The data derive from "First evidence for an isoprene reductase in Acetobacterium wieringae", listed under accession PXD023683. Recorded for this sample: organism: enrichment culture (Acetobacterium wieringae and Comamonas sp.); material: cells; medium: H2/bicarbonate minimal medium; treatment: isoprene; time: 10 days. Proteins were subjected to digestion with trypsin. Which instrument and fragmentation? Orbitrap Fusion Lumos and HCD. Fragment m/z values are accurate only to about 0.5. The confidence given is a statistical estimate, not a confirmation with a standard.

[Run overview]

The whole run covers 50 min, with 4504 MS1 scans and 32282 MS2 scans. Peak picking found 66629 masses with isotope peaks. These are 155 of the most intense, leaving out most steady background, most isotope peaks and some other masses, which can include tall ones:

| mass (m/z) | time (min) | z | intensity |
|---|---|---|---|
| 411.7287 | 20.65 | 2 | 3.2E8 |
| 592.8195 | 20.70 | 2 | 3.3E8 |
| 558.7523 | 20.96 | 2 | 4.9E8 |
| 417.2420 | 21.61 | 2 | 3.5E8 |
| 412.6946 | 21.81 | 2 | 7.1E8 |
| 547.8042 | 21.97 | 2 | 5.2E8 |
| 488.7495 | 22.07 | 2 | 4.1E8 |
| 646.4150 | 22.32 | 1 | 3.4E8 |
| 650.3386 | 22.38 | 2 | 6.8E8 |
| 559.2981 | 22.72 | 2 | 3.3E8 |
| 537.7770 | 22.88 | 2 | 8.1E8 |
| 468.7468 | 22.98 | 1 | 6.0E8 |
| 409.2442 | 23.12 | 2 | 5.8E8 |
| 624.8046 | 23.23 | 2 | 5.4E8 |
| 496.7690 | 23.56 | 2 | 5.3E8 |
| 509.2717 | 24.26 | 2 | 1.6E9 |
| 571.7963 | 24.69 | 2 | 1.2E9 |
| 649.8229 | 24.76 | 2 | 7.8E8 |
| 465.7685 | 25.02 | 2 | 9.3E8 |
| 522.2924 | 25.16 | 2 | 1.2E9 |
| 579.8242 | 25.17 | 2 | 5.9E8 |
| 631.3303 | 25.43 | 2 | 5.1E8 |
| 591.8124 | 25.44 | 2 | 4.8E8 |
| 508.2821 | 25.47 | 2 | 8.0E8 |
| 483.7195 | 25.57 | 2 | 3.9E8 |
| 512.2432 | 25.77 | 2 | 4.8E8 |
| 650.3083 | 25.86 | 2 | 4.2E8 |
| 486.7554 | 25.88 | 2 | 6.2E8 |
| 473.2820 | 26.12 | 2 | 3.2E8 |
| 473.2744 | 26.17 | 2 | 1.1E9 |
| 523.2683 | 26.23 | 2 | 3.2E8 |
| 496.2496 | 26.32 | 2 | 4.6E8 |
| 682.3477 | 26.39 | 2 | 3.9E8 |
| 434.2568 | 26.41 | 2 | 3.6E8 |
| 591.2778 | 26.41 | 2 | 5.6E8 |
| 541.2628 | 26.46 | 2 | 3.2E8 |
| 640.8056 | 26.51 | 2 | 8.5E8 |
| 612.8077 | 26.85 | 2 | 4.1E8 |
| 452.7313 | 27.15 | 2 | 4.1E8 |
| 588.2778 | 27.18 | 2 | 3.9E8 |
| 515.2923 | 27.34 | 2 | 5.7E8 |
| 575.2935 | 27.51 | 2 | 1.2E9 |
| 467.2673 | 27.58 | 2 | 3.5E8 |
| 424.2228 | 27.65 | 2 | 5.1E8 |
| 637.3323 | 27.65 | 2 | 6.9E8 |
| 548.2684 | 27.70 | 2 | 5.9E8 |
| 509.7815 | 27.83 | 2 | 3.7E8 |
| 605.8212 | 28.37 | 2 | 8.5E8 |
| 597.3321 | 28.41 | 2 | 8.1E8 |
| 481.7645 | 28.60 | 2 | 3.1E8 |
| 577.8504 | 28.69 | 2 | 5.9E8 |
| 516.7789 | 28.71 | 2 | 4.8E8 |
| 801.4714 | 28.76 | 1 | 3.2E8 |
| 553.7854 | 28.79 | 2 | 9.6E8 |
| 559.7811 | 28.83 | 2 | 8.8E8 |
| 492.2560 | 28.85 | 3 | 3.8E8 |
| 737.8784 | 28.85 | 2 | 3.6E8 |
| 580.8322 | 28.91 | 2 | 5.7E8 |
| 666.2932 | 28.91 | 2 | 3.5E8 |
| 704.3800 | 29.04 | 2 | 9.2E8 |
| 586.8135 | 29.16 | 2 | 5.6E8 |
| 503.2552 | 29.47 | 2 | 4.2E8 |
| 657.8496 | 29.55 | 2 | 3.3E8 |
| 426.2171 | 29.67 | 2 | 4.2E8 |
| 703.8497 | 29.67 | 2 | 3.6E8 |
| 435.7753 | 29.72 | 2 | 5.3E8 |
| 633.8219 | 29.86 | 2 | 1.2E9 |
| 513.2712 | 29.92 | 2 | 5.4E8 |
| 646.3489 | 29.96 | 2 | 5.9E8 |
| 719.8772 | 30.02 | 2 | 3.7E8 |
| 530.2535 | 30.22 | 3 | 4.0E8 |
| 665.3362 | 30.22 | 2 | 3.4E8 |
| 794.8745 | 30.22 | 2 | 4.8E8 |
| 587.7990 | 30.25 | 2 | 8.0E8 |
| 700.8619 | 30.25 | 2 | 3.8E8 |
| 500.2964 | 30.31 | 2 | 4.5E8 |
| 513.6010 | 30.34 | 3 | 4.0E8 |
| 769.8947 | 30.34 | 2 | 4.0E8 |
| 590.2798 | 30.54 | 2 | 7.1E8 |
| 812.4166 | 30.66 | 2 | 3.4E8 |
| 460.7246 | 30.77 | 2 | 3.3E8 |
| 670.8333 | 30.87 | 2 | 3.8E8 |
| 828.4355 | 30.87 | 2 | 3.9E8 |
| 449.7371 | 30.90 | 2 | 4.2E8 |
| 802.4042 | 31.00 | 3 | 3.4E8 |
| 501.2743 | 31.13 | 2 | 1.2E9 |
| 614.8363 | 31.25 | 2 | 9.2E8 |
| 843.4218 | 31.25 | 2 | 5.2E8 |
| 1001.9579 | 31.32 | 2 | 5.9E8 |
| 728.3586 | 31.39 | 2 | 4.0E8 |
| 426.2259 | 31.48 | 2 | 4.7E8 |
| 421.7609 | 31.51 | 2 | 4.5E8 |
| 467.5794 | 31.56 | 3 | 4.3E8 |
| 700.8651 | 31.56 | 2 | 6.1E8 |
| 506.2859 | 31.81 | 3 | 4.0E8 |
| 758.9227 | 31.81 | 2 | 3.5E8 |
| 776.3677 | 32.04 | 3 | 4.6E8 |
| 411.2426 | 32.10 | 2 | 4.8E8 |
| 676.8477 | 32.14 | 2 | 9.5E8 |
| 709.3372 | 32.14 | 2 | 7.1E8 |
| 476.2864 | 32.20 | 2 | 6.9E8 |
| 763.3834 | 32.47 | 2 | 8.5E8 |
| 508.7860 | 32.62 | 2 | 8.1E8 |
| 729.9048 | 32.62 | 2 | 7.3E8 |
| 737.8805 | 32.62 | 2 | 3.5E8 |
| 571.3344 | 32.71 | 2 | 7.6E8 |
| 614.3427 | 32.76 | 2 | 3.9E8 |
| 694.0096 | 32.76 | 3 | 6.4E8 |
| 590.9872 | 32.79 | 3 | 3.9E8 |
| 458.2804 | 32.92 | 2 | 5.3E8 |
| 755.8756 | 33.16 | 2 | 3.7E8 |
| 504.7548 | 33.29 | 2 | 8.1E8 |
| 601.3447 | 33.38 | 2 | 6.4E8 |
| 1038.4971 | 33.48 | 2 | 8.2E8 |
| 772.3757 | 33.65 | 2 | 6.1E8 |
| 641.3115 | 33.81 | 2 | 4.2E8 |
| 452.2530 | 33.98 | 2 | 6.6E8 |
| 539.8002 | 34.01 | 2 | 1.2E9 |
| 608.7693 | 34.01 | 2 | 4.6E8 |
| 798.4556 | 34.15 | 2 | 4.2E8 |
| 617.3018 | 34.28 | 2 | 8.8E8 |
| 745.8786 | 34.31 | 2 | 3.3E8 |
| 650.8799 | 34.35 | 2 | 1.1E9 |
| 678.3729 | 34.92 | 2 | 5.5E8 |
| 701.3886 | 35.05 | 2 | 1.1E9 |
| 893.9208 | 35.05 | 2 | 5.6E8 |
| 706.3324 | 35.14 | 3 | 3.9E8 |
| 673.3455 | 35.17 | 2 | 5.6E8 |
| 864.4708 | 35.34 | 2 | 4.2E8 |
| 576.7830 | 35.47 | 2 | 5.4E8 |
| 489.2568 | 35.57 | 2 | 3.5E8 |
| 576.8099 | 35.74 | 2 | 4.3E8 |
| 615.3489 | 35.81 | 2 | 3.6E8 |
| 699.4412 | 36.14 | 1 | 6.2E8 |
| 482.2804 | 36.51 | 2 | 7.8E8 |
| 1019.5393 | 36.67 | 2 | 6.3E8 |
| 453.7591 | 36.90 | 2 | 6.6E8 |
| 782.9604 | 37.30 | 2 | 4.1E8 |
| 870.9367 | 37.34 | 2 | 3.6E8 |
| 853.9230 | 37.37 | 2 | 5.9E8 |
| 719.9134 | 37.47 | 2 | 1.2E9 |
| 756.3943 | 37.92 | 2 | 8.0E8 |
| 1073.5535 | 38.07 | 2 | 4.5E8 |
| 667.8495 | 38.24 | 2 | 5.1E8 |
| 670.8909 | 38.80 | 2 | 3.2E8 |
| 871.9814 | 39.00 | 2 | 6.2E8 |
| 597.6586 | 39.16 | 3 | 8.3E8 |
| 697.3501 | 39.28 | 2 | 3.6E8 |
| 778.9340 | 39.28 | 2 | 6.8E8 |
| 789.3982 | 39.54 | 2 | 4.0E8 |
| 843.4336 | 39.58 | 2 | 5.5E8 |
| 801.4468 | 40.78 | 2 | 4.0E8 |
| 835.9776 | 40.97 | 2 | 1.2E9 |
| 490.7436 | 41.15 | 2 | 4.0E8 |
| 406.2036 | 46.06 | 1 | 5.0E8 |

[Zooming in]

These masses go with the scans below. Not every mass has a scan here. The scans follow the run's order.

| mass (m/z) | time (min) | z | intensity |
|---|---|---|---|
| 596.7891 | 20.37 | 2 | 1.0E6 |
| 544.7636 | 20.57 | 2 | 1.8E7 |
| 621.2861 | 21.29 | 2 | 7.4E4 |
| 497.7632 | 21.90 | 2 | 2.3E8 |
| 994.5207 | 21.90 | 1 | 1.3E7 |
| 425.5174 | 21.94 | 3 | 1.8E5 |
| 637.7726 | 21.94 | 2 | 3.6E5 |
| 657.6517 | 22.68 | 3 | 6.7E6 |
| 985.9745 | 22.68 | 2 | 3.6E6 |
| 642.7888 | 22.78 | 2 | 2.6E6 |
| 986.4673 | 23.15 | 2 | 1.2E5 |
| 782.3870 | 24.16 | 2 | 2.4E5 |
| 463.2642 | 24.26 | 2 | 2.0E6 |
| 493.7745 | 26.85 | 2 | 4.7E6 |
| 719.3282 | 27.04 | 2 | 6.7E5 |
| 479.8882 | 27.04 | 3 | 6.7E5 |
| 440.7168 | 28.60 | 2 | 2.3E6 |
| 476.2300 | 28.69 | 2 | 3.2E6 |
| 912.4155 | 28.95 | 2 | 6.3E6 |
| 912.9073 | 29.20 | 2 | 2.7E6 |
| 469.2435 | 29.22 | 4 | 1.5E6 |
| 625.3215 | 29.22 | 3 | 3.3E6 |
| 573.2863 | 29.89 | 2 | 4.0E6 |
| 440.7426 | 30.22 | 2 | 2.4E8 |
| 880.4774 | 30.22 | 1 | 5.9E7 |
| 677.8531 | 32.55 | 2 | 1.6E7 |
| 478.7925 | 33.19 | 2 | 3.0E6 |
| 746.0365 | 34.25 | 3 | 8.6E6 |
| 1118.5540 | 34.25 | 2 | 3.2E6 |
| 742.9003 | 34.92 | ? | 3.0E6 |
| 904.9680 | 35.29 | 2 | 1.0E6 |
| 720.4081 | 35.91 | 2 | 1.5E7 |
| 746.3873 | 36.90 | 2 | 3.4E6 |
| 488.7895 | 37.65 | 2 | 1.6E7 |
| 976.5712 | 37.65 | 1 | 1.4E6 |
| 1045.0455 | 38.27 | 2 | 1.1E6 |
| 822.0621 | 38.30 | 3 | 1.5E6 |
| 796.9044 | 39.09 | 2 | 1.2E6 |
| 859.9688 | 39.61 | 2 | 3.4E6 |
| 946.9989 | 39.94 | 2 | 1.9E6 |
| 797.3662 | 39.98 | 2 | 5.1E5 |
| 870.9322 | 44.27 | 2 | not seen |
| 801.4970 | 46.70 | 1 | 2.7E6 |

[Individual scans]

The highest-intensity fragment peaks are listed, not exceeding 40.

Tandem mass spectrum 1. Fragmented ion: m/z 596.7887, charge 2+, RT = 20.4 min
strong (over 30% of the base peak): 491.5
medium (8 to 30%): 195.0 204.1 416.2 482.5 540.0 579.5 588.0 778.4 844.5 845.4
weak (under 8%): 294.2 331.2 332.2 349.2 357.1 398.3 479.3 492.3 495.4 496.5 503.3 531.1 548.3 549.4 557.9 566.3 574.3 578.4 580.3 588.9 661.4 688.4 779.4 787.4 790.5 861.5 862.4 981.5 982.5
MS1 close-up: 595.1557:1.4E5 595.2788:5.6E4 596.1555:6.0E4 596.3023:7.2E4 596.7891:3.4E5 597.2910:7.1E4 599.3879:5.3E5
First choice: NPHGVNASPDGK
Probability correct: 99%
Runners-up: -
What each peak is: 491.5 = y_10 2+, 844.5 = y_9, 588.0 = p-H2O 2+, 204.1 = y_2, 416.2 = y_4, 482.5 = y_10-H2O 2+, 845.4 = y_9 M+1, 540.0 = y_11 2+, 195.0 = b_2-NH3, 331.2 = b_3-H2O, 981.5 = y_10, 688.4 = y_7, 503.3 = y_5, 787.4 = y_8, 398.3 = y_4-H2O, 982.5 = y_10 M+1, 574.3 = y_6, 349.2 = b_3

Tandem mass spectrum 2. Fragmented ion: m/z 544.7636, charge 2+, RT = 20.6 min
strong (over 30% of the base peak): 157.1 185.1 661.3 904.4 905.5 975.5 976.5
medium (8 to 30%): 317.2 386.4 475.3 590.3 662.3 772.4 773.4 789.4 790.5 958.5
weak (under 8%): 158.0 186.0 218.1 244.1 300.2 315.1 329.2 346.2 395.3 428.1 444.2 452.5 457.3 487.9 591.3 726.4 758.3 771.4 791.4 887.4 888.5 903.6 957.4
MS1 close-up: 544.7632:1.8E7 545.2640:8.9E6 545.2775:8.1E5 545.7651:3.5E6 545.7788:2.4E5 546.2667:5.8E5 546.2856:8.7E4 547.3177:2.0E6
First choice: IADQADEQAK
Probability correct: 99%
Runners-up: -
What each peak is: 904.4 = y_8, 975.5 = y_9, 661.3 = y_6, 905.5 = y_8 M+1, 976.5 = y_9 M+1, 157.1 = a_2, 185.1 = b_2, 590.3 = y_5, 789.4 = y_7, 772.4 = y_7-NH3, 662.3 = y_6 M+1, 475.3 = y_4, 386.4 = y_7-H2O 2+, 773.4 = y_7-NH3 M+1, 958.5 = y_9-NH3, 887.4 = y_8-NH3, 591.3 = y_5 M+1, 457.3 = y_4-H2O, 300.2 = b_3, 346.2 = y_3, 428.1 = b_4, 218.1 = y_2, 957.4 = y_9-H2O, 771.4 = y_7-H2O, 726.4 = b_7-NH3, 395.3 = y_7 2+, 888.5 = y_8-NH3 M+1, 329.2 = y_3-NH3

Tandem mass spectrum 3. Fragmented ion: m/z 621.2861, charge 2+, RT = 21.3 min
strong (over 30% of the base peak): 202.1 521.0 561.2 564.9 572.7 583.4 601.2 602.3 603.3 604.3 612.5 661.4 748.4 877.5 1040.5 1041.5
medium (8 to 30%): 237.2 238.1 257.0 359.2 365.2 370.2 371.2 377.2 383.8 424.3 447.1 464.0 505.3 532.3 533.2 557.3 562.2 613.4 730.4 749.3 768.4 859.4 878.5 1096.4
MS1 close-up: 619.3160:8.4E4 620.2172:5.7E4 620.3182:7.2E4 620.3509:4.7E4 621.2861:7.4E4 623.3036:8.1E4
First choice: SNYESGVDKDK
Probability correct: 99%
Runners-up: -
What each peak is: 748.4 = y_7, 1040.5 = y_9, 612.5 = p-H2O 2+, 521.0 = y_9 2+, 202.1 = b_2, 877.5 = y_8, 1041.5 = y_9 M+1, 661.4 = y_6, 604.3 = y_5, 365.2 = b_3, 859.4 = y_8-H2O, 749.3 = y_7 M+1, 505.3 = y_4, 878.5 = y_8 M+1, 730.4 = y_7-H2O

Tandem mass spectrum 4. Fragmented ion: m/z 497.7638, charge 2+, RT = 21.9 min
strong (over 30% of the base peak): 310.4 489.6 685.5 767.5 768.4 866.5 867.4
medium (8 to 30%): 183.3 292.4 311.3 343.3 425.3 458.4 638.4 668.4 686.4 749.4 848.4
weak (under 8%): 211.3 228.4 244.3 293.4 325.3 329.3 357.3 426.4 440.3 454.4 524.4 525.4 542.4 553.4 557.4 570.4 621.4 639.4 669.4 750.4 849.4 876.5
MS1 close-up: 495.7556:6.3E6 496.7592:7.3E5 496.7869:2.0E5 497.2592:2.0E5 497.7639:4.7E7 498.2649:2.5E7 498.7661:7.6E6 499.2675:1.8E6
First choice: KVENVDYK
Probability correct: 99%
Runners-up: -
What each peak is: 310.4 = y_2, 685.5 = b_6, 866.5 = y_7, 767.5 = y_6, 867.4 = y_7 M+1, 768.4 = y_6 M+1, 686.4 = b_6 M+1, 668.4 = b_6-NH3, 425.3 = y_3, 638.4 = y_5, 749.4 = y_6-H2O, 292.4 = y_2-H2O, 343.3 = b_6 2+, 848.4 = b_7, 669.4 = b_6-NH3 M+1, 454.4 = b_4-NH3, 570.4 = b_5, 639.4 = y_5 M+1, 524.4 = y_4, 553.4 = b_5-NH3, 621.4 = y_5-NH3, 426.4 = y_3 M+1, 329.3 = a_3, 357.3 = b_3, 228.4 = b_2, 211.3 = b_2-NH3, 542.4 = a_5

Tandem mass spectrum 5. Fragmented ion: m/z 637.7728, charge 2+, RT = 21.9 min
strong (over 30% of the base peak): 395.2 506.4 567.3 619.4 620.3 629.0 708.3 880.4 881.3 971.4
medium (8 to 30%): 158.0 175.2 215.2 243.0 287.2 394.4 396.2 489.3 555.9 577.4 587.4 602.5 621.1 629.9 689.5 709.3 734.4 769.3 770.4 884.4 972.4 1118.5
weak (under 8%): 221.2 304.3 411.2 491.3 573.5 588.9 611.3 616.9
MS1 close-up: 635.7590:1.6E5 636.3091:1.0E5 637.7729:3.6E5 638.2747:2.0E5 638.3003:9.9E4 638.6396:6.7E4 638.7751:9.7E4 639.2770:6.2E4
First choice: FRSDSDGDYGR
Probability correct: 99%
Runners-up: -
What each peak is: 880.4 = b_8, 395.2 = y_3, 567.3 = y_5, 629.0 = p-H2O 2+, 881.3 = b_8 M+1, 708.3 = b_6, 971.4 = y_9, 506.4 = b_4, 769.3 = y_7, 175.2 = y_1, 287.2 = b_2-NH3, 396.2 = y_3 M+1, 972.4 = y_9 M+1, 884.4 = y_8, 215.2 = y_2-NH3, 709.3 = b_6 M+1, 770.4 = y_7 M+1, 489.3 = b_4-NH3, 304.3 = b_2

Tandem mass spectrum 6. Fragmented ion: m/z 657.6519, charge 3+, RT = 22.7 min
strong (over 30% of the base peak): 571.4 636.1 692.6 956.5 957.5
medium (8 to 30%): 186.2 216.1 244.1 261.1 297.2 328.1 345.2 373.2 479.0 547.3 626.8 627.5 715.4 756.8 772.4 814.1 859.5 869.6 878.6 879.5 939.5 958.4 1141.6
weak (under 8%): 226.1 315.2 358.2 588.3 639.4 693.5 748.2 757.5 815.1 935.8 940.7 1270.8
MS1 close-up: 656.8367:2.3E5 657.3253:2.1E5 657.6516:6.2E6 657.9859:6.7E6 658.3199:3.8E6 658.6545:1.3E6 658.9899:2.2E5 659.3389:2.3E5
First choice: TNENEIEGKPSGPASAQNK
Probability correct: 99%
Runners-up: -
What each peak is: 956.5 = y_10, 957.5 = y_10 M+1, 636.1 = y_13 2+, 571.4 = y_12 2+, 692.6 = y_14 2+, 479.0 = y_10 2+, 814.1 = y_16 2+, 878.6 = y_17 2+, 216.1 = b_2, 244.1 = y_2-NH3, 859.5 = y_9, 772.4 = y_8, 626.8 = y_13-H2O 2+, 715.4 = y_7, 869.6 = y_17-H2O 2+, 756.8 = y_15 2+ or b_15 2+, 939.5 = y_10-NH3, 345.2 = b_3, 547.3 = y_5, 1141.6 = y_12, 261.1 = y_2, 328.1 = b_3-NH3, 940.7 = y_10-NH3 M+1, 588.3 = b_5, 358.2 = y_7 2+, 1270.8 = y_13, 935.8 = y_18 2+

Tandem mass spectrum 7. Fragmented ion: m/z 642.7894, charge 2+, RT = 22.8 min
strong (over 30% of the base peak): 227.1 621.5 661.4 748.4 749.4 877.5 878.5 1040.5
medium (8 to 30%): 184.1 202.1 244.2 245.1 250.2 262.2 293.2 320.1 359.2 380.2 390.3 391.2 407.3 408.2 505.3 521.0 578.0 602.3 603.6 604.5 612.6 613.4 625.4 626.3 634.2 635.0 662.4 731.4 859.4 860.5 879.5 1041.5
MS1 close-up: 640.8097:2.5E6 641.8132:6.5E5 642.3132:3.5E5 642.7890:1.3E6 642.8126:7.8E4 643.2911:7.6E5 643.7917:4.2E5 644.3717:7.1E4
Against scan 3, the neutral mass is about 43.01 Da heavier. Shared peaks include that scan's y_4, y_6, y_7, y_8, y_9 and y_9 2+. Shifted by that mass: that scan's b_2 to 245.1, b_3 to 408.2.
First choice: (+43.01)-SNYESGVDKDK
Probability correct: 85%
Runners-up: other (confidence 15%)
What each peak is: 748.4 = y_7, 877.5 = y_8, 749.4 = y_7 M+1, 878.5 = y_8 M+1, 661.4 = y_6, 1040.5 = y_9, 227.1 = b_2-H2O, 1041.5 = y_9 M+1, 390.3 = y_3, 521.0 = y_9 2+, 859.4 = y_8-H2O, 245.1 = b_2, 408.2 = b_3, 380.2 = a_3, 578.0 = y_10 2+, 505.3 = y_4, 262.2 = y_2, 244.2 = y_2-H2O, 662.4 = y_6 M+1, 731.4 = y_7-NH3

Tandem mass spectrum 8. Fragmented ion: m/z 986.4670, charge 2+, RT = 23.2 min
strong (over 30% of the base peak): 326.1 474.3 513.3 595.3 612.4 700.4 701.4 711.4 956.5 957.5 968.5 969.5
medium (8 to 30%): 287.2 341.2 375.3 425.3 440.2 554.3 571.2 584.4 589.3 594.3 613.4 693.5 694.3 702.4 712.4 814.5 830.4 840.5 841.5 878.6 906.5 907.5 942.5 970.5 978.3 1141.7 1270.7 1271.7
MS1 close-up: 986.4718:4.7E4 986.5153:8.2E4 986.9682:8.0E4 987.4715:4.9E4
Compared with scan 6, the neutral mass is about 0.99 Da heavier. The peaks in common include that scan's y_10, y_12 and y_13.
First choice: TNEN(+0.98)EIEGKPSGPASAQNK
Probability correct: 50%
Runners-up: TN(+0.98)ENEIEGKPSGPASAQNK (confidence 15%); other (confidence 35%)
The doubt is over which residue is modified.
What each peak is (top candidate): 956.5 = y_10, 957.5 = y_10 M+1, 814.5 = b_7-NH3 or y_16 2+, 1141.7 = y_12, 1270.7 = y_13, 1271.7 = y_13 M+1, 589.3 = b_5, 571.2 = b_5-H2O

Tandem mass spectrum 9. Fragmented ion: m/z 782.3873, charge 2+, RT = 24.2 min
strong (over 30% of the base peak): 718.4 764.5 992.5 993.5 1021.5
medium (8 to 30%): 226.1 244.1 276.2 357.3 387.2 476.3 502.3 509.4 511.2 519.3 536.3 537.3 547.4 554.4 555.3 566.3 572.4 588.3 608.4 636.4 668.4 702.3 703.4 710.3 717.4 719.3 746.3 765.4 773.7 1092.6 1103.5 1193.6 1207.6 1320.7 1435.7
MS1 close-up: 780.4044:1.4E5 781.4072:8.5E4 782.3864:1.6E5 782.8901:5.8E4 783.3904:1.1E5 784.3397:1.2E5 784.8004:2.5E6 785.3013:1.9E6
First choice: KDLSQPGQYAAEEK
Probability correct: 99%
Runners-up: -
What each peak is: 992.5 = y_9, 993.5 = y_9 M+1, 718.4 = y_13 2+, 773.7 = p-H2O 2+, 572.4 = b_5, 547.4 = y_5, 244.1 = b_2, 1207.6 = y_11, 554.4 = b_5-H2O, 710.3 = y_6, 476.3 = y_4, 357.3 = b_3, 276.2 = y_2, 1103.5 = y_10-NH3, 387.2 = y_3-H2O, 509.4 = b_9 2+, 1435.7 = y_13, 1320.7 = y_12, 226.1 = b_2-H2O

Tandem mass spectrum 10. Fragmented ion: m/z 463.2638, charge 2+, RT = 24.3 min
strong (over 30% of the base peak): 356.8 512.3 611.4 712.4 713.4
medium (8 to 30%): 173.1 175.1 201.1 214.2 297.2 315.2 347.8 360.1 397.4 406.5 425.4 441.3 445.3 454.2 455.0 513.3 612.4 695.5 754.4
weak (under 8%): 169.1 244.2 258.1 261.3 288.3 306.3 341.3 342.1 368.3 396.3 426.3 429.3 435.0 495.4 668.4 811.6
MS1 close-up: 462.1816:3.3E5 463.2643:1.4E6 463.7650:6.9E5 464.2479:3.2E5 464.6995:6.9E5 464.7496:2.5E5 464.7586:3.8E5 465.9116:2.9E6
First choice: GGVTVSHLR
Probability correct: 99%
Runners-up: -
What each peak is: 712.4 = y_6, 512.3 = y_4, 611.4 = y_5, 713.4 = y_6 M+1, 356.8 = y_6 2+, 513.3 = y_4 M+1, 612.4 = y_5 M+1, 425.4 = y_3, 315.2 = b_4, 297.2 = b_4-H2O, 214.2 = b_3, 175.1 = y_1, 454.2 = p-H2O 2+, 695.5 = y_6-NH3, 406.5 = y_7 2+, 397.4 = y_7-H2O 2+, 347.8 = y_6-H2O 2+, 288.3 = y_2, 306.3 = y_5 2+, 426.3 = y_3 M+1, 435.0 = y_8 2+, 495.4 = y_4-NH3, 396.3 = b_5-H2O, 811.6 = y_7

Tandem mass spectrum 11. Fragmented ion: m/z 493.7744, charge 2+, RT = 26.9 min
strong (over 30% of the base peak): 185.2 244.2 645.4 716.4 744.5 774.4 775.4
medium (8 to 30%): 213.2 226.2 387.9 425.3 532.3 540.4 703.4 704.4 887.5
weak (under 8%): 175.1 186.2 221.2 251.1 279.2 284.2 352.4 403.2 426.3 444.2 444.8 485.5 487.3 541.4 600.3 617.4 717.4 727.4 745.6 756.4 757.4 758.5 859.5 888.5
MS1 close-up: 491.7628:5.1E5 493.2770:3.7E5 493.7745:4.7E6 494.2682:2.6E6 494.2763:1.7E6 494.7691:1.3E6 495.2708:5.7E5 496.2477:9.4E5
First choice: VIAYDHLR
Probability correct: 99%
Runners-up: -
What each peak is: 774.4 = y_6, 775.4 = y_6 M+1, 185.2 = a_2, 425.3 = y_3, 703.4 = y_5, 387.9 = y_6 2+, 213.2 = b_2, 540.4 = y_4, 887.5 = y_7, 704.4 = y_5 M+1, 352.4 = y_5 2+, 444.2 = y_7 2+, 757.4 = y_6-NH3, 888.5 = y_7 M+1, 175.1 = y_1, 284.2 = b_3, 426.3 = y_3 M+1, 541.4 = y_4 M+1, 756.4 = y_6-H2O, 758.5 = y_6-NH3 M+1

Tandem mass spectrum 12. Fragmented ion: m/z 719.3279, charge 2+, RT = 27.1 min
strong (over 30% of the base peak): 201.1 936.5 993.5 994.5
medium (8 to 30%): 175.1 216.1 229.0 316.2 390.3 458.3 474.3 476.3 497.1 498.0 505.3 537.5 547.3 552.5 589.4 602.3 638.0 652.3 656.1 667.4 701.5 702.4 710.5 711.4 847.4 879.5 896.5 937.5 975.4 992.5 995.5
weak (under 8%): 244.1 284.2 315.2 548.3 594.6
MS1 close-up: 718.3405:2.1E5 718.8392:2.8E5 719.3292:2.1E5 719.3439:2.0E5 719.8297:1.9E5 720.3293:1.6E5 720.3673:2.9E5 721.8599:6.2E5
First choice: YSNHGNIFDQSR
Probability correct: 99%
Runners-up: -
What each peak is: 936.5 = y_8, 710.5 = p-H2O 2+, 537.5 = y_9 2+, 390.3 = y_3, 937.5 = y_8 M+1, 879.5 = y_7, 638.0 = y_11 2+, 652.3 = y_5, 505.3 = y_4, 175.1 = y_1, 474.3 = a_4, 594.6 = y_10 2+, 244.1 = y_2-H2O

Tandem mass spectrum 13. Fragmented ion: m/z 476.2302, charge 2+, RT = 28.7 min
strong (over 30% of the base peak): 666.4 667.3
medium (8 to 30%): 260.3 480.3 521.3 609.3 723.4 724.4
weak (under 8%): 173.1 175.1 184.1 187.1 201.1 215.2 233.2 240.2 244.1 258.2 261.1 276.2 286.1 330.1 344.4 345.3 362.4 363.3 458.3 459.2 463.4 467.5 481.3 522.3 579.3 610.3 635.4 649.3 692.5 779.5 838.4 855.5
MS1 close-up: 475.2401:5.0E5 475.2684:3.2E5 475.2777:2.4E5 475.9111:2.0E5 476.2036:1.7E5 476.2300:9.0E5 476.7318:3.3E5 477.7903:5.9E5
First choice: DGIGEGFTR
Probability correct: 99%
Runners-up: -
What each peak is: 666.4 = y_6, 667.3 = y_6 M+1, 480.3 = y_4, 609.3 = y_5, 175.1 = y_1, 173.1 = b_2, 481.3 = y_4 M+1, 610.3 = y_5 M+1, 276.2 = y_2, 649.3 = y_6-NH3, 779.5 = y_7, 286.1 = b_3

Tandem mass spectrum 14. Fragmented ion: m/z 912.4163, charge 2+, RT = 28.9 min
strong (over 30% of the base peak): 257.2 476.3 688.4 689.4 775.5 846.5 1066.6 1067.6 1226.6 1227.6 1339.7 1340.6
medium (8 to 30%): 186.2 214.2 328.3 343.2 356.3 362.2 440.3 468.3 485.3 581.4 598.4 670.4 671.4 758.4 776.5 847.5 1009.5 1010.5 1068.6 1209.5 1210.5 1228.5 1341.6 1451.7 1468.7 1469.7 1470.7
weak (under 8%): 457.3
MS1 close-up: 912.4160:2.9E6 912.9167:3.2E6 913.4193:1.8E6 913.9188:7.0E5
First choice: AANVELC(+57.02)GYASPDNGGTK
Probability correct: 99%
Runners-up: -
What each peak is: 688.4 = y_7, 1226.6 = y_12, 775.5 = y_8, 1066.6 = y_11, 846.5 = y_9, 257.2 = b_3, 1227.6 = y_12 M+1, 1339.7 = y_13, 689.4 = y_7 M+1, 1067.6 = y_11 M+1, 476.3 = y_5, 1340.6 = y_13 M+1, 1468.7 = y_14, 1469.7 = y_14 M+1, 328.3 = a_4, 776.5 = y_8 M+1, 485.3 = b_5, 356.3 = b_4, 847.5 = y_9 M+1, 1009.5 = y_10, 671.4 = y_7-NH3, 468.3 = b_5-NH3, 1209.5 = y_12-NH3, 758.4 = b_7, 362.2 = y_4, 670.4 = y_7-H2O or y_13 2+, 598.4 = b_6, 581.4 = b_6-NH3, 1010.5 = y_10 M+1, 1451.7 = y_14-NH3, 1210.5 = y_12-NH3 M+1, 457.3 = a_5

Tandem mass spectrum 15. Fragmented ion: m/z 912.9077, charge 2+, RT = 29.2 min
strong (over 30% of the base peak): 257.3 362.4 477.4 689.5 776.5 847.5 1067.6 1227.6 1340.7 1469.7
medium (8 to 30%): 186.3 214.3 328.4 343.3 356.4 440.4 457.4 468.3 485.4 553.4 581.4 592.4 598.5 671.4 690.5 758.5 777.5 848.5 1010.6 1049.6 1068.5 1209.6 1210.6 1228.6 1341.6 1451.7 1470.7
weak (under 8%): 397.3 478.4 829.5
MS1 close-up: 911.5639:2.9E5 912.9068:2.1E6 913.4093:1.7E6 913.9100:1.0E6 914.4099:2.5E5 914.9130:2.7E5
Relative to scan 14, this peptide measures about 0.98 Da heavier. Recurring here: that scan's b_3, b_4, b_5, b_6, b_7 and y_4.
First choice: AANVELC(+57.02)GYASPDN(+0.98)GGTK
Probability correct: 98%
Runners-up: -
What each peak is: 689.5 = y_7, 1227.6 = y_12, 776.5 = y_8, 1067.6 = y_11, 847.5 = y_9, 1340.7 = y_13, 477.4 = y_5, 257.3 = b_3, 362.4 = y_4, 1469.7 = y_14, 1228.6 = y_12 M+1, 1341.6 = y_13 M+1, 1068.5 = y_11 M+1, 690.5 = y_7 M+1, 328.4 = a_4, 1470.7 = y_14 M+1, 485.4 = b_5, 356.4 = b_4, 1010.6 = y_10, 777.5 = y_8 M+1, 848.5 = y_9 M+1, 468.3 = b_5-NH3, 758.5 = b_7, 1451.7 = y_14-H2O, 1210.6 = y_12-NH3, 581.4 = b_6-NH3, 598.5 = b_6, 1209.6 = y_12-H2O, 592.4 = y_6, 1049.6 = b_10, 457.4 = a_5, 829.5 = y_9-H2O, 478.4 = y_5 M+1

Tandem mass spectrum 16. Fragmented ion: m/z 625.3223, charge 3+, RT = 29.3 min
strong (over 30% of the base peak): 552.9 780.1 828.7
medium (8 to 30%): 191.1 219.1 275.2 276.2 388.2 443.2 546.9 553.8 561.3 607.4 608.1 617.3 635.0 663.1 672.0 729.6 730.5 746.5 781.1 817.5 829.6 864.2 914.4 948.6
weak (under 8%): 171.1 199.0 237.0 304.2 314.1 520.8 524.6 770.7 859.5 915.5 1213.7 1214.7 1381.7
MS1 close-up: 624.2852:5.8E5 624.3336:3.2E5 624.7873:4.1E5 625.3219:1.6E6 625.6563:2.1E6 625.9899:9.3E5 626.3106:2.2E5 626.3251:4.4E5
First choice: FAPTDEPEKIENDIKK
Probability correct: 99%
Runners-up: -
What each peak is: 552.9 = y_14 3+, 828.7 = y_14 2+, 780.1 = y_13 2+, 191.1 = a_2, 729.6 = y_12 2+, 607.4 = y_10 2+, 663.1 = y_11-H2O 2+, 219.1 = b_2, 388.2 = y_3, 864.2 = y_15 2+, 746.5 = y_6, 672.0 = y_11 2+, 617.3 = y_5, 275.2 = y_2, 859.5 = y_7, 770.7 = y_13-H2O 2+, 1213.7 = y_10

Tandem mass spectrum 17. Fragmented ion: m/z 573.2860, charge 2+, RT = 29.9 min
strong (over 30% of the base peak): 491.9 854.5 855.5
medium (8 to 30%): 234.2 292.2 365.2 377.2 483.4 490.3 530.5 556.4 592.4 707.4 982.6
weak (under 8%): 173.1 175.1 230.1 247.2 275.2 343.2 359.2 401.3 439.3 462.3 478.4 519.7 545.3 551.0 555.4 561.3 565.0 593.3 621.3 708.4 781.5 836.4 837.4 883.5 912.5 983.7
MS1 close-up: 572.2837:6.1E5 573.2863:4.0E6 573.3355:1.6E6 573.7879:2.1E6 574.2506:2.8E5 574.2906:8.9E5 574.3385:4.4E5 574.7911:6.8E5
First choice: YKFDNLMSK
Probability correct: 99%
Runners-up: -
What each peak is: 854.5 = y_7, 855.5 = y_7 M+1, 491.9 = y_8 2+, 707.4 = y_6, 292.2 = b_2, 234.2 = y_2, 365.2 = y_3, 592.4 = y_5, 982.6 = y_8, 708.4 = y_6 M+1, 275.2 = b_2-NH3, 439.3 = b_3, 837.4 = y_7-NH3, 836.4 = y_7-H2O, 983.7 = y_8 M+1, 593.3 = y_5 M+1, 478.4 = y_4, 912.5 = b_7, 781.5 = b_6

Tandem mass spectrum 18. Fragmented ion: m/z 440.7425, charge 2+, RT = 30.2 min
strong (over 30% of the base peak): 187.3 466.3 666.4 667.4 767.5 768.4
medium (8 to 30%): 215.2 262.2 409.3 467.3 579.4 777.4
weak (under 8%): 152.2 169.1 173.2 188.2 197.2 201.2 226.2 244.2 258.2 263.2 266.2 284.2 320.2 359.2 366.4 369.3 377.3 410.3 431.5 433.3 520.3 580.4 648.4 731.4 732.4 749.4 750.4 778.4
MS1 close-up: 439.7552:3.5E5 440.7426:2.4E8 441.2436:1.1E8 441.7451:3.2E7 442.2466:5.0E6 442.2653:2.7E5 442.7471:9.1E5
First choice: LTSLGFDK
Probability correct: 99%
Runners-up: -
What each peak is: 666.4 = y_6, 767.5 = y_7, 466.3 = y_4, 667.4 = y_6 M+1, 187.3 = a_2, 768.4 = y_7 M+1, 262.2 = y_2, 579.4 = y_5, 215.2 = b_2, 467.3 = y_4 M+1, 409.3 = y_3, 284.2 = b_3-H2O, 197.2 = b_2-H2O, 580.4 = y_5 M+1, 749.4 = y_7-H2O, 648.4 = y_6-H2O, 244.2 = y_2-H2O, 410.3 = y_3 M+1

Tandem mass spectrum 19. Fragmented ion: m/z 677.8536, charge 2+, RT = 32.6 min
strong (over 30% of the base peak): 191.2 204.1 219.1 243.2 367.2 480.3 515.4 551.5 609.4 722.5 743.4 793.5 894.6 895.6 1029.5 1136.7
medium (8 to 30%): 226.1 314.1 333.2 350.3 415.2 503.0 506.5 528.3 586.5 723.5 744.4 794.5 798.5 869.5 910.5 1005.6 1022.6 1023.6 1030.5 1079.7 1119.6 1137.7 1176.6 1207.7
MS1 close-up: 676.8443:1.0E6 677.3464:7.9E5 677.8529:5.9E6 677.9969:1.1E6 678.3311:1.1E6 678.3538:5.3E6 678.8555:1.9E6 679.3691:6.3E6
First choice: FANQTALELYGK
Probability correct: 99%
Runners-up: -
What each peak is: 894.6 = y_8, 793.5 = y_7, 367.2 = y_3, 191.2 = a_2, 722.5 = y_6, 480.3 = y_4, 895.6 = y_8 M+1, 609.4 = y_5, 219.1 = b_2, 204.1 = y_2, 1136.7 = y_10, 503.0 = y_9-H2O 2+, 1005.6 = y_9-NH3, 333.2 = b_3, 1022.6 = y_9, 794.5 = y_7 M+1, 1207.7 = y_11, 723.5 = y_6 M+1, 350.3 = y_3-NH3, 1137.7 = y_10 M+1, 1119.6 = y_10-NH3

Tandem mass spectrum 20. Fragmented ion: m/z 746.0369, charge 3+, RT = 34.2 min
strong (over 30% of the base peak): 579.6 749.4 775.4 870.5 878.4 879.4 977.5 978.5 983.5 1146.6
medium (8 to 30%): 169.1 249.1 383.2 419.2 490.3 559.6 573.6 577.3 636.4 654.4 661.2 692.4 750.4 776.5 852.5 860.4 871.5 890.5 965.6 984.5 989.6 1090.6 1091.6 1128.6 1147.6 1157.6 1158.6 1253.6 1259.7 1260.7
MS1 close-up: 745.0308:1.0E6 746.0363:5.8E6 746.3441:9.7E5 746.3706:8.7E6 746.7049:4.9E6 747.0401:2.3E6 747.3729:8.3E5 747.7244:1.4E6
First choice: EKDPALSEIYIVEGDSAGGSAK
Probability correct: 99%
Runners-up: -
What each peak is: 749.4 = y_9, 878.4 = y_10, 977.5 = y_11, 1146.6 = b_10, 870.5 = b_8, 983.5 = b_9, 978.5 = y_11 M+1, 879.4 = y_10 M+1, 750.4 = y_9 M+1, 577.3 = y_7, 1147.6 = b_10 M+1, 419.2 = y_5, 1090.6 = y_12, 860.4 = y_10-H2O, 965.6 = b_9-H2O, 984.5 = b_9 M+1, 1091.6 = y_12 M+1, 1253.6 = y_13, 871.5 = b_8 M+1, 490.3 = y_6, 852.5 = b_8-H2O, 1259.7 = b_11, 1128.6 = b_10-H2O, 692.4 = y_8, 636.4 = b_6-H2O, 654.4 = b_6, 1260.7 = b_11 M+1

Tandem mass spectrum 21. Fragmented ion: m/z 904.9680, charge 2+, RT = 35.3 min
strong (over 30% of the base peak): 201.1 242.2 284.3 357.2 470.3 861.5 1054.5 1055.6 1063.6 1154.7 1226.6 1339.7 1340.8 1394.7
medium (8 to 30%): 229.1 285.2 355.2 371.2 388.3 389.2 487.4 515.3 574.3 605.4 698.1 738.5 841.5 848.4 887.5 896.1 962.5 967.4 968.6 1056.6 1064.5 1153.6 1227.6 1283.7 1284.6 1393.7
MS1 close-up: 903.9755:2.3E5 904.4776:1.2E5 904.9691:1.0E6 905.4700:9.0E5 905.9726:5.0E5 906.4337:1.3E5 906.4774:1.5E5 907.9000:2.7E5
First choice: DIQILYTNSTEAEAIK
Probability correct: 90%
Runners-up: -
What each peak is: 357.2 = b_3, 1226.6 = y_11, 470.3 = b_4, 1339.7 = y_12, 1063.6 = y_10, 201.1 = a_2, 242.2 = y_2-H2O, 1340.8 = y_12 M+1, 229.1 = b_2, 1227.6 = y_11 M+1, 896.1 = p-H2O 2+, 962.5 = y_9, 1064.5 = y_10 M+1, 848.4 = y_8

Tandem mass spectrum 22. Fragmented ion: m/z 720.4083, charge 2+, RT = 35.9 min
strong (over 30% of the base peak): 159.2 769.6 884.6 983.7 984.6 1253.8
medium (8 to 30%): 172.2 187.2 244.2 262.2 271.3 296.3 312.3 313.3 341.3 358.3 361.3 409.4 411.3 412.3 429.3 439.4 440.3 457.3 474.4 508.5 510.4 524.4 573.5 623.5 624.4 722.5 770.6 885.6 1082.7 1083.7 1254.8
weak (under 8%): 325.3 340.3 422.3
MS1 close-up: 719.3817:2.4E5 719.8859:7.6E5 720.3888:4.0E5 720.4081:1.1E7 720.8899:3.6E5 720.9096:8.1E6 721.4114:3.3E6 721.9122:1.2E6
First choice: SVGNVVDPVVLVDK
Probability correct: 99%
Runners-up: -
What each peak is: 983.7 = y_9, 769.6 = y_7, 884.6 = y_8, 159.2 = a_2, 984.6 = y_9 M+1, 1253.8 = y_12, 474.4 = y_4, 770.6 = y_7 M+1, 885.6 = y_8 M+1, 187.2 = b_2, 457.3 = b_5, 1254.8 = y_12 M+1, 440.3 = b_5-NH3, 358.3 = b_4, 1082.7 = y_10, 573.5 = y_5, 341.3 = b_4-NH3, 262.2 = y_2, 361.3 = y_3, 429.3 = a_5, 1083.7 = y_10 M+1, 244.2 = b_3, 439.4 = b_5-H2O, 340.3 = b_4-H2O

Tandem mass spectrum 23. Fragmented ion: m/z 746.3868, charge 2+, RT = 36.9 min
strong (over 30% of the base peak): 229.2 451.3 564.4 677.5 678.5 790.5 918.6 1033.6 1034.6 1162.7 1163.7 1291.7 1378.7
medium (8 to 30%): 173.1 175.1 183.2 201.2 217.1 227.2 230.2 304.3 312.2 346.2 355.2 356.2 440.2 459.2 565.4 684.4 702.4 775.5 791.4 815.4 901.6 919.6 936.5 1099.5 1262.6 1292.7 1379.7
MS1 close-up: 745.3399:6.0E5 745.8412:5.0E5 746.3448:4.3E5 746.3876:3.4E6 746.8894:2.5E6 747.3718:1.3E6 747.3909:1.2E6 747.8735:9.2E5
First choice: LSEEDQIILFER
Probability correct: 99%
Runners-up: -
What each peak is: 677.5 = y_5, 564.4 = y_4, 1033.6 = y_8, 1162.7 = y_9, 790.5 = y_6, 918.6 = y_7, 451.3 = y_3, 1378.7 = y_11, 1291.7 = y_10, 1034.6 = y_8 M+1, 1163.7 = y_9 M+1, 678.5 = y_5 M+1, 919.6 = y_7 M+1, 791.4 = y_6 M+1, 1292.7 = y_10 M+1, 1379.7 = y_11 M+1, 312.2 = b_3-H2O, 201.2 = b_2, 565.4 = y_4 M+1, 173.1 = a_2, 304.3 = y_2, 175.1 = y_1, 183.2 = b_2-H2O, 702.4 = b_6, 684.4 = b_6-H2O, 815.4 = b_7, 901.6 = y_7-NH3, 459.2 = b_4

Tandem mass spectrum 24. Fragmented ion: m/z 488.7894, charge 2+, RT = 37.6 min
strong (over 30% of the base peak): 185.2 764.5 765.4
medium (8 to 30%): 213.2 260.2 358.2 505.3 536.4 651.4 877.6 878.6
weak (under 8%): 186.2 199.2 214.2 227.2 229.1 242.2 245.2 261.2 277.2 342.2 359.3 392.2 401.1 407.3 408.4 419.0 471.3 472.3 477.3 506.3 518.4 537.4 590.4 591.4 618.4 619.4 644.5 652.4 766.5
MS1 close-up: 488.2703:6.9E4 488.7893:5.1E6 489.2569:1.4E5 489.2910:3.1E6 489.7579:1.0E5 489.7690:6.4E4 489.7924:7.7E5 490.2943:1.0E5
First choice: VILDEFLK
Probability correct: 98%
Runners-up: -
What each peak is: 764.5 = y_6, 185.2 = a_2, 765.4 = y_6 M+1, 877.6 = y_7, 651.4 = y_5, 213.2 = b_2, 536.4 = y_4, 878.6 = y_7 M+1, 260.2 = y_2, 407.3 = y_3, 652.4 = y_5 M+1, 537.4 = y_4 M+1, 518.4 = y_4-H2O, 408.4 = y_3 M+1, 242.2 = y_2-H2O

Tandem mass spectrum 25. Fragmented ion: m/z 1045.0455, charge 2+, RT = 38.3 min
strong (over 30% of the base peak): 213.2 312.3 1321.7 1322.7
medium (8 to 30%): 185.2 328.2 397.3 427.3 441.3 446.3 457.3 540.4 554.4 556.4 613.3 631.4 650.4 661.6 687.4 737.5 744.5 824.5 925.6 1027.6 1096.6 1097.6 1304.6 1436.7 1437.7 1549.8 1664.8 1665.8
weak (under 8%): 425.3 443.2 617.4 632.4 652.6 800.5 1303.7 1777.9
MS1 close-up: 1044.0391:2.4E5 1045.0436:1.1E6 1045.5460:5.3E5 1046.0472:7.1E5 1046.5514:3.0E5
First choice: VLVIDIDPQGNTSSGFGIEK
Probability correct: 99%
Runners-up: -
What each peak is: 1321.7 = y_13, 1322.7 = y_13 M+1, 213.2 = b_2, 312.3 = b_3, 1436.7 = y_14, 540.4 = b_5, 1437.7 = y_14 M+1, 1664.8 = y_16, 661.6 = y_13 2+, 185.2 = a_2, 1096.6 = y_11, 1665.8 = y_16 M+1, 824.5 = y_8, 446.3 = y_4, 925.6 = y_9, 650.4 = y_6, 1304.6 = y_13-NH3, 1549.8 = y_15, 737.5 = y_7, 1097.6 = y_11 M+1, 397.3 = a_4, 1303.7 = y_13-H2O, 1777.9 = y_17, 425.3 = b_4, 652.6 = y_13-H2O 2+

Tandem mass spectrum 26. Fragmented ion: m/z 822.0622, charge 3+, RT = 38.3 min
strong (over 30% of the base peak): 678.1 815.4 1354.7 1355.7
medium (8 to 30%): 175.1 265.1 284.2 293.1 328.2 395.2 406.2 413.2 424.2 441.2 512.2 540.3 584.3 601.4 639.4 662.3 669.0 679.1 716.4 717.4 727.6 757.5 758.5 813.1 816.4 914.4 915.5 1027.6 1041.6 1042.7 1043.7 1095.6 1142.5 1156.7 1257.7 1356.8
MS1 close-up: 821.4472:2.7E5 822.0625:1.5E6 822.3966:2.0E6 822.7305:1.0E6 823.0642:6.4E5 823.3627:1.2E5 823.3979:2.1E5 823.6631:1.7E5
First choice: SPIGVDEDTPVDESGLHAYGLHR
Probability correct: 90%
Runners-up: -
What each peak is: 1354.7 = y_12 or b_13, 678.1 = y_12 2+ or b_13 2+, 914.4 = b_9, 716.4 = y_6, 727.6 = y_13 2+, 669.0 = b_13-H2O 2+ or y_12-H2O 2+, 915.5 = b_9 M+1, 717.4 = y_6 M+1, 175.1 = y_1

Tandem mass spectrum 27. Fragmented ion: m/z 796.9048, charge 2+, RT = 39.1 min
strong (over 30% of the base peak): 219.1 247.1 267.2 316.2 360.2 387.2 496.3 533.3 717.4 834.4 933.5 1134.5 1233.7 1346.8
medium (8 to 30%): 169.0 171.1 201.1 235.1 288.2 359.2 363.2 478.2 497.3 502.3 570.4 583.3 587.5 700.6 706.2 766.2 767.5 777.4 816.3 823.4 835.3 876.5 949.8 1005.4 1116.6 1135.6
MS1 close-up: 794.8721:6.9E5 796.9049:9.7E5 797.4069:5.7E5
First choice: FVLVEEVEDGLTDK
Probability correct: 99%
Runners-up: -
What each peak is: 219.1 = a_2, 1134.5 = y_10, 247.1 = b_2, 1233.7 = y_11, 360.2 = b_3, 717.4 = b_6, 1346.8 = y_12, 533.3 = y_5, 1135.6 = y_10 M+1, 777.4 = y_7, 1005.4 = y_9, 1116.6 = y_10-H2O, 363.2 = y_3, 876.5 = y_8, 570.4 = b_5-H2O

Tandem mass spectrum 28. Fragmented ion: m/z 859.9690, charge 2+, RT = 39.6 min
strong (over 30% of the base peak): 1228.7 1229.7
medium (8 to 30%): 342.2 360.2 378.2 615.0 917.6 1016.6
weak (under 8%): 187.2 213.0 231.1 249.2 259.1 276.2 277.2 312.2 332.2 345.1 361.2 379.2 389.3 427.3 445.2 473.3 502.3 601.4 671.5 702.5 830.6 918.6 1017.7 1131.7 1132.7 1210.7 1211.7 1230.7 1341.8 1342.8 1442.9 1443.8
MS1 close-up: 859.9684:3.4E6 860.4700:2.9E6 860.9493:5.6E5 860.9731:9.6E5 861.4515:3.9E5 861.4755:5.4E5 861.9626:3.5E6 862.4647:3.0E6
First choice: EFTLPDVSQTVILTR
Probability correct: 99%
Runners-up: -
What each peak is: 1228.7 = y_11, 1229.7 = y_11 M+1, 360.2 = b_3-H2O, 917.6 = y_8, 615.0 = y_11 2+, 378.2 = b_3, 1016.6 = y_9, 1131.7 = y_10, 277.2 = b_2, 249.2 = a_2, 918.6 = y_8 M+1, 259.1 = b_2-H2O, 1017.7 = y_9 M+1, 830.6 = y_7, 1442.9 = y_13, 1341.8 = y_12, 702.5 = y_6, 389.3 = y_3, 473.3 = b_4-H2O, 1132.7 = y_10 M+1, 671.5 = y_12 2+, 502.3 = y_4, 1342.8 = y_12 M+1, 1443.8 = b_13, 1210.7 = y_11-H2O, 601.4 = y_5, 276.2 = y_2, 379.2 = b_3 M+1

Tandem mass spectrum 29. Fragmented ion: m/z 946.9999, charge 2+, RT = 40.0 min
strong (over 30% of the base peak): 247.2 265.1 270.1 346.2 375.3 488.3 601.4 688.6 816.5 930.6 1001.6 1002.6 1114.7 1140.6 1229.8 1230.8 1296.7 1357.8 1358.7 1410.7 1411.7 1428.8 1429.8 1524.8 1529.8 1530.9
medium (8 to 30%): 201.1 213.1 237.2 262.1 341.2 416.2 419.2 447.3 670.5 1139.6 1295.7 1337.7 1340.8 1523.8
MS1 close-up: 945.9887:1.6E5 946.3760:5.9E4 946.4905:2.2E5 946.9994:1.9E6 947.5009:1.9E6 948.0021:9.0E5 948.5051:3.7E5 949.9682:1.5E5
First choice: YTVTAQDIANGASLILDK
Probability correct: 99%
Runners-up: -
What each peak is: 1001.6 = y_10, 1229.8 = y_12, 247.2 = b_2-H2O, 930.6 = y_9, 1002.6 = y_10 M+1, 1357.8 = y_13, 1428.8 = y_14, 265.1 = b_2, 346.2 = b_3-H2O, 1114.7 = y_11, 1230.8 = y_12 M+1, 1429.8 = y_14 M+1, 1530.9 = y_15 M+1, 816.5 = y_8, 488.3 = y_4, 1529.8 = y_15, 688.6 = y_6, 375.3 = y_3, 601.4 = y_5, 1358.7 = y_13 M+1, 1340.8 = y_13-NH3, 262.1 = y_2, 447.3 = b_4-H2O, 670.5 = y_6-H2O, 237.2 = a_2

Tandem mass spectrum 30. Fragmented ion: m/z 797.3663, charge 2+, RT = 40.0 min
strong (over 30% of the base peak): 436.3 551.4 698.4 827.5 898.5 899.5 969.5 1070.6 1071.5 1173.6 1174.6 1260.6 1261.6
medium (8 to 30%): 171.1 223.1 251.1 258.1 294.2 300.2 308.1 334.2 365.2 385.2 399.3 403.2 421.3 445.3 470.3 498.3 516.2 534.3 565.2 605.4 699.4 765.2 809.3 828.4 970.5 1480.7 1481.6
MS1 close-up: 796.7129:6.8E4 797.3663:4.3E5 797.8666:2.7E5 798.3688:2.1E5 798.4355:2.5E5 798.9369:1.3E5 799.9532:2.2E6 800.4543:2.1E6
First choice: LGYSCTAAEFDAAFK
Probability correct: 99%
Runners-up: -
What each peak is: 898.5 = y_8, 1260.6 = y_12, 969.5 = y_9, 1070.6 = y_10, 1173.6 = y_11, 827.5 = y_7, 1261.6 = y_12 M+1, 698.4 = y_6, 436.3 = y_4, 899.5 = y_8 M+1, 1071.5 = y_10 M+1, 1174.6 = y_11 M+1, 551.4 = y_5, 970.5 = y_9 M+1, 294.2 = y_2, 365.2 = y_3, 334.2 = b_3, 403.2 = b_4-H2O, 1480.7 = y_14, 534.3 = y_5-NH3, 171.1 = b_2, 828.4 = y_7 M+1, 1481.6 = y_14 M+1, 699.4 = y_6 M+1, 421.3 = b_4, 809.3 = y_7-H2O

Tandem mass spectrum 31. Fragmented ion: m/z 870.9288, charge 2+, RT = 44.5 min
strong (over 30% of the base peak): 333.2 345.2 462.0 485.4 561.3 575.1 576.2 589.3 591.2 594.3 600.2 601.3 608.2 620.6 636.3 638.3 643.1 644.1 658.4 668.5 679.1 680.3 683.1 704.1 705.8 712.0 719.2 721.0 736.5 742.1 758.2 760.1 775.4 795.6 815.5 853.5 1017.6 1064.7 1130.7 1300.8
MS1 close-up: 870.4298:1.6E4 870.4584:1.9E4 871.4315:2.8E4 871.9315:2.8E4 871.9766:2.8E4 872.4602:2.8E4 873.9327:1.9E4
First choice: no peptide assigned

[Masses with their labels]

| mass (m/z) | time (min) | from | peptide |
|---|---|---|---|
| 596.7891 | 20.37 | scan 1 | NPHGVNASPDGK |
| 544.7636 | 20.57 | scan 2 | IADQADEQAK |
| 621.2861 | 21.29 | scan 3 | SNYESGVDKDK |
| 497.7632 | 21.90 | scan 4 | KVENVDYK |
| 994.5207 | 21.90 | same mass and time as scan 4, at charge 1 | KVENVDYK |
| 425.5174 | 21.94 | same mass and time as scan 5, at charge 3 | FRSDSDGDYGR |
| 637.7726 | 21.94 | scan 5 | FRSDSDGDYGR |
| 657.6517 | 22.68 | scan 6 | TNENEIEGKPSGPASAQNK |
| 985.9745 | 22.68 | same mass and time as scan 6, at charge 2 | TNENEIEGKPSGPASAQNK |
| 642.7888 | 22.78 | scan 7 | (+43.01)-SNYESGVDKDK |
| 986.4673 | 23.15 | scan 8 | TNEN(+0.98)EIEGKPSGPASAQNK (uncertain) |
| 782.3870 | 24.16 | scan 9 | KDLSQPGQYAAEEK |
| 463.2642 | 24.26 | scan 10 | GGVTVSHLR |
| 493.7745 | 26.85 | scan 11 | VIAYDHLR |
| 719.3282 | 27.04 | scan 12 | YSNHGNIFDQSR |
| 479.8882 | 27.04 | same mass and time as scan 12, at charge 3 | YSNHGNIFDQSR |
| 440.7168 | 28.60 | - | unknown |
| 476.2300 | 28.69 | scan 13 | DGIGEGFTR |
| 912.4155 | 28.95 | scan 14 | AANVELC(+57.02)GYASPDNGGTK |
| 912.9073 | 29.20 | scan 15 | AANVELC(+57.02)GYASPDN(+0.98)GGTK |
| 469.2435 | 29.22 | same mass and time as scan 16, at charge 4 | FAPTDEPEKIENDIKK |
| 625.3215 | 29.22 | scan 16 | FAPTDEPEKIENDIKK |
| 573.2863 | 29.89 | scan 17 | YKFDNLMSK |
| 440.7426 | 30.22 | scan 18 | LTSLGFDK |
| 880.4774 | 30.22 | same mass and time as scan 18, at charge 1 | LTSLGFDK |
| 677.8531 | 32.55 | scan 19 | FANQTALELYGK |
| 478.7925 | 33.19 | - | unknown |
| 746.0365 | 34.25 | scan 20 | EKDPALSEIYIVEGDSAGGSAK |
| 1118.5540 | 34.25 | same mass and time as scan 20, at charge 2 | EKDPALSEIYIVEGDSAGGSAK |
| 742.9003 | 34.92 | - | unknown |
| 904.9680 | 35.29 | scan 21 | DIQILYTNSTEAEAIK |
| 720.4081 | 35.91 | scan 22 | SVGNVVDPVVLVDK |
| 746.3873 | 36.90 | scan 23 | LSEEDQIILFER |
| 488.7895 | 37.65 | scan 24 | VILDEFLK |
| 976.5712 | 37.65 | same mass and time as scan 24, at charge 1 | VILDEFLK |
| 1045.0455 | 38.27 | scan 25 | VLVIDIDPQGNTSSGFGIEK |
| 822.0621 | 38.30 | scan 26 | SPIGVDEDTPVDESGLHAYGLHR |
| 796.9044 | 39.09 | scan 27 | FVLVEEVEDGLTDK |
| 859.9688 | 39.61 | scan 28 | EFTLPDVSQTVILTR |
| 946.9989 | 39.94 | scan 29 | YTVTAQDIANGASLILDK |
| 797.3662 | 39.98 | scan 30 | LGYSCTAAEFDAAFK |
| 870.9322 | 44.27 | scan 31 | unknown |
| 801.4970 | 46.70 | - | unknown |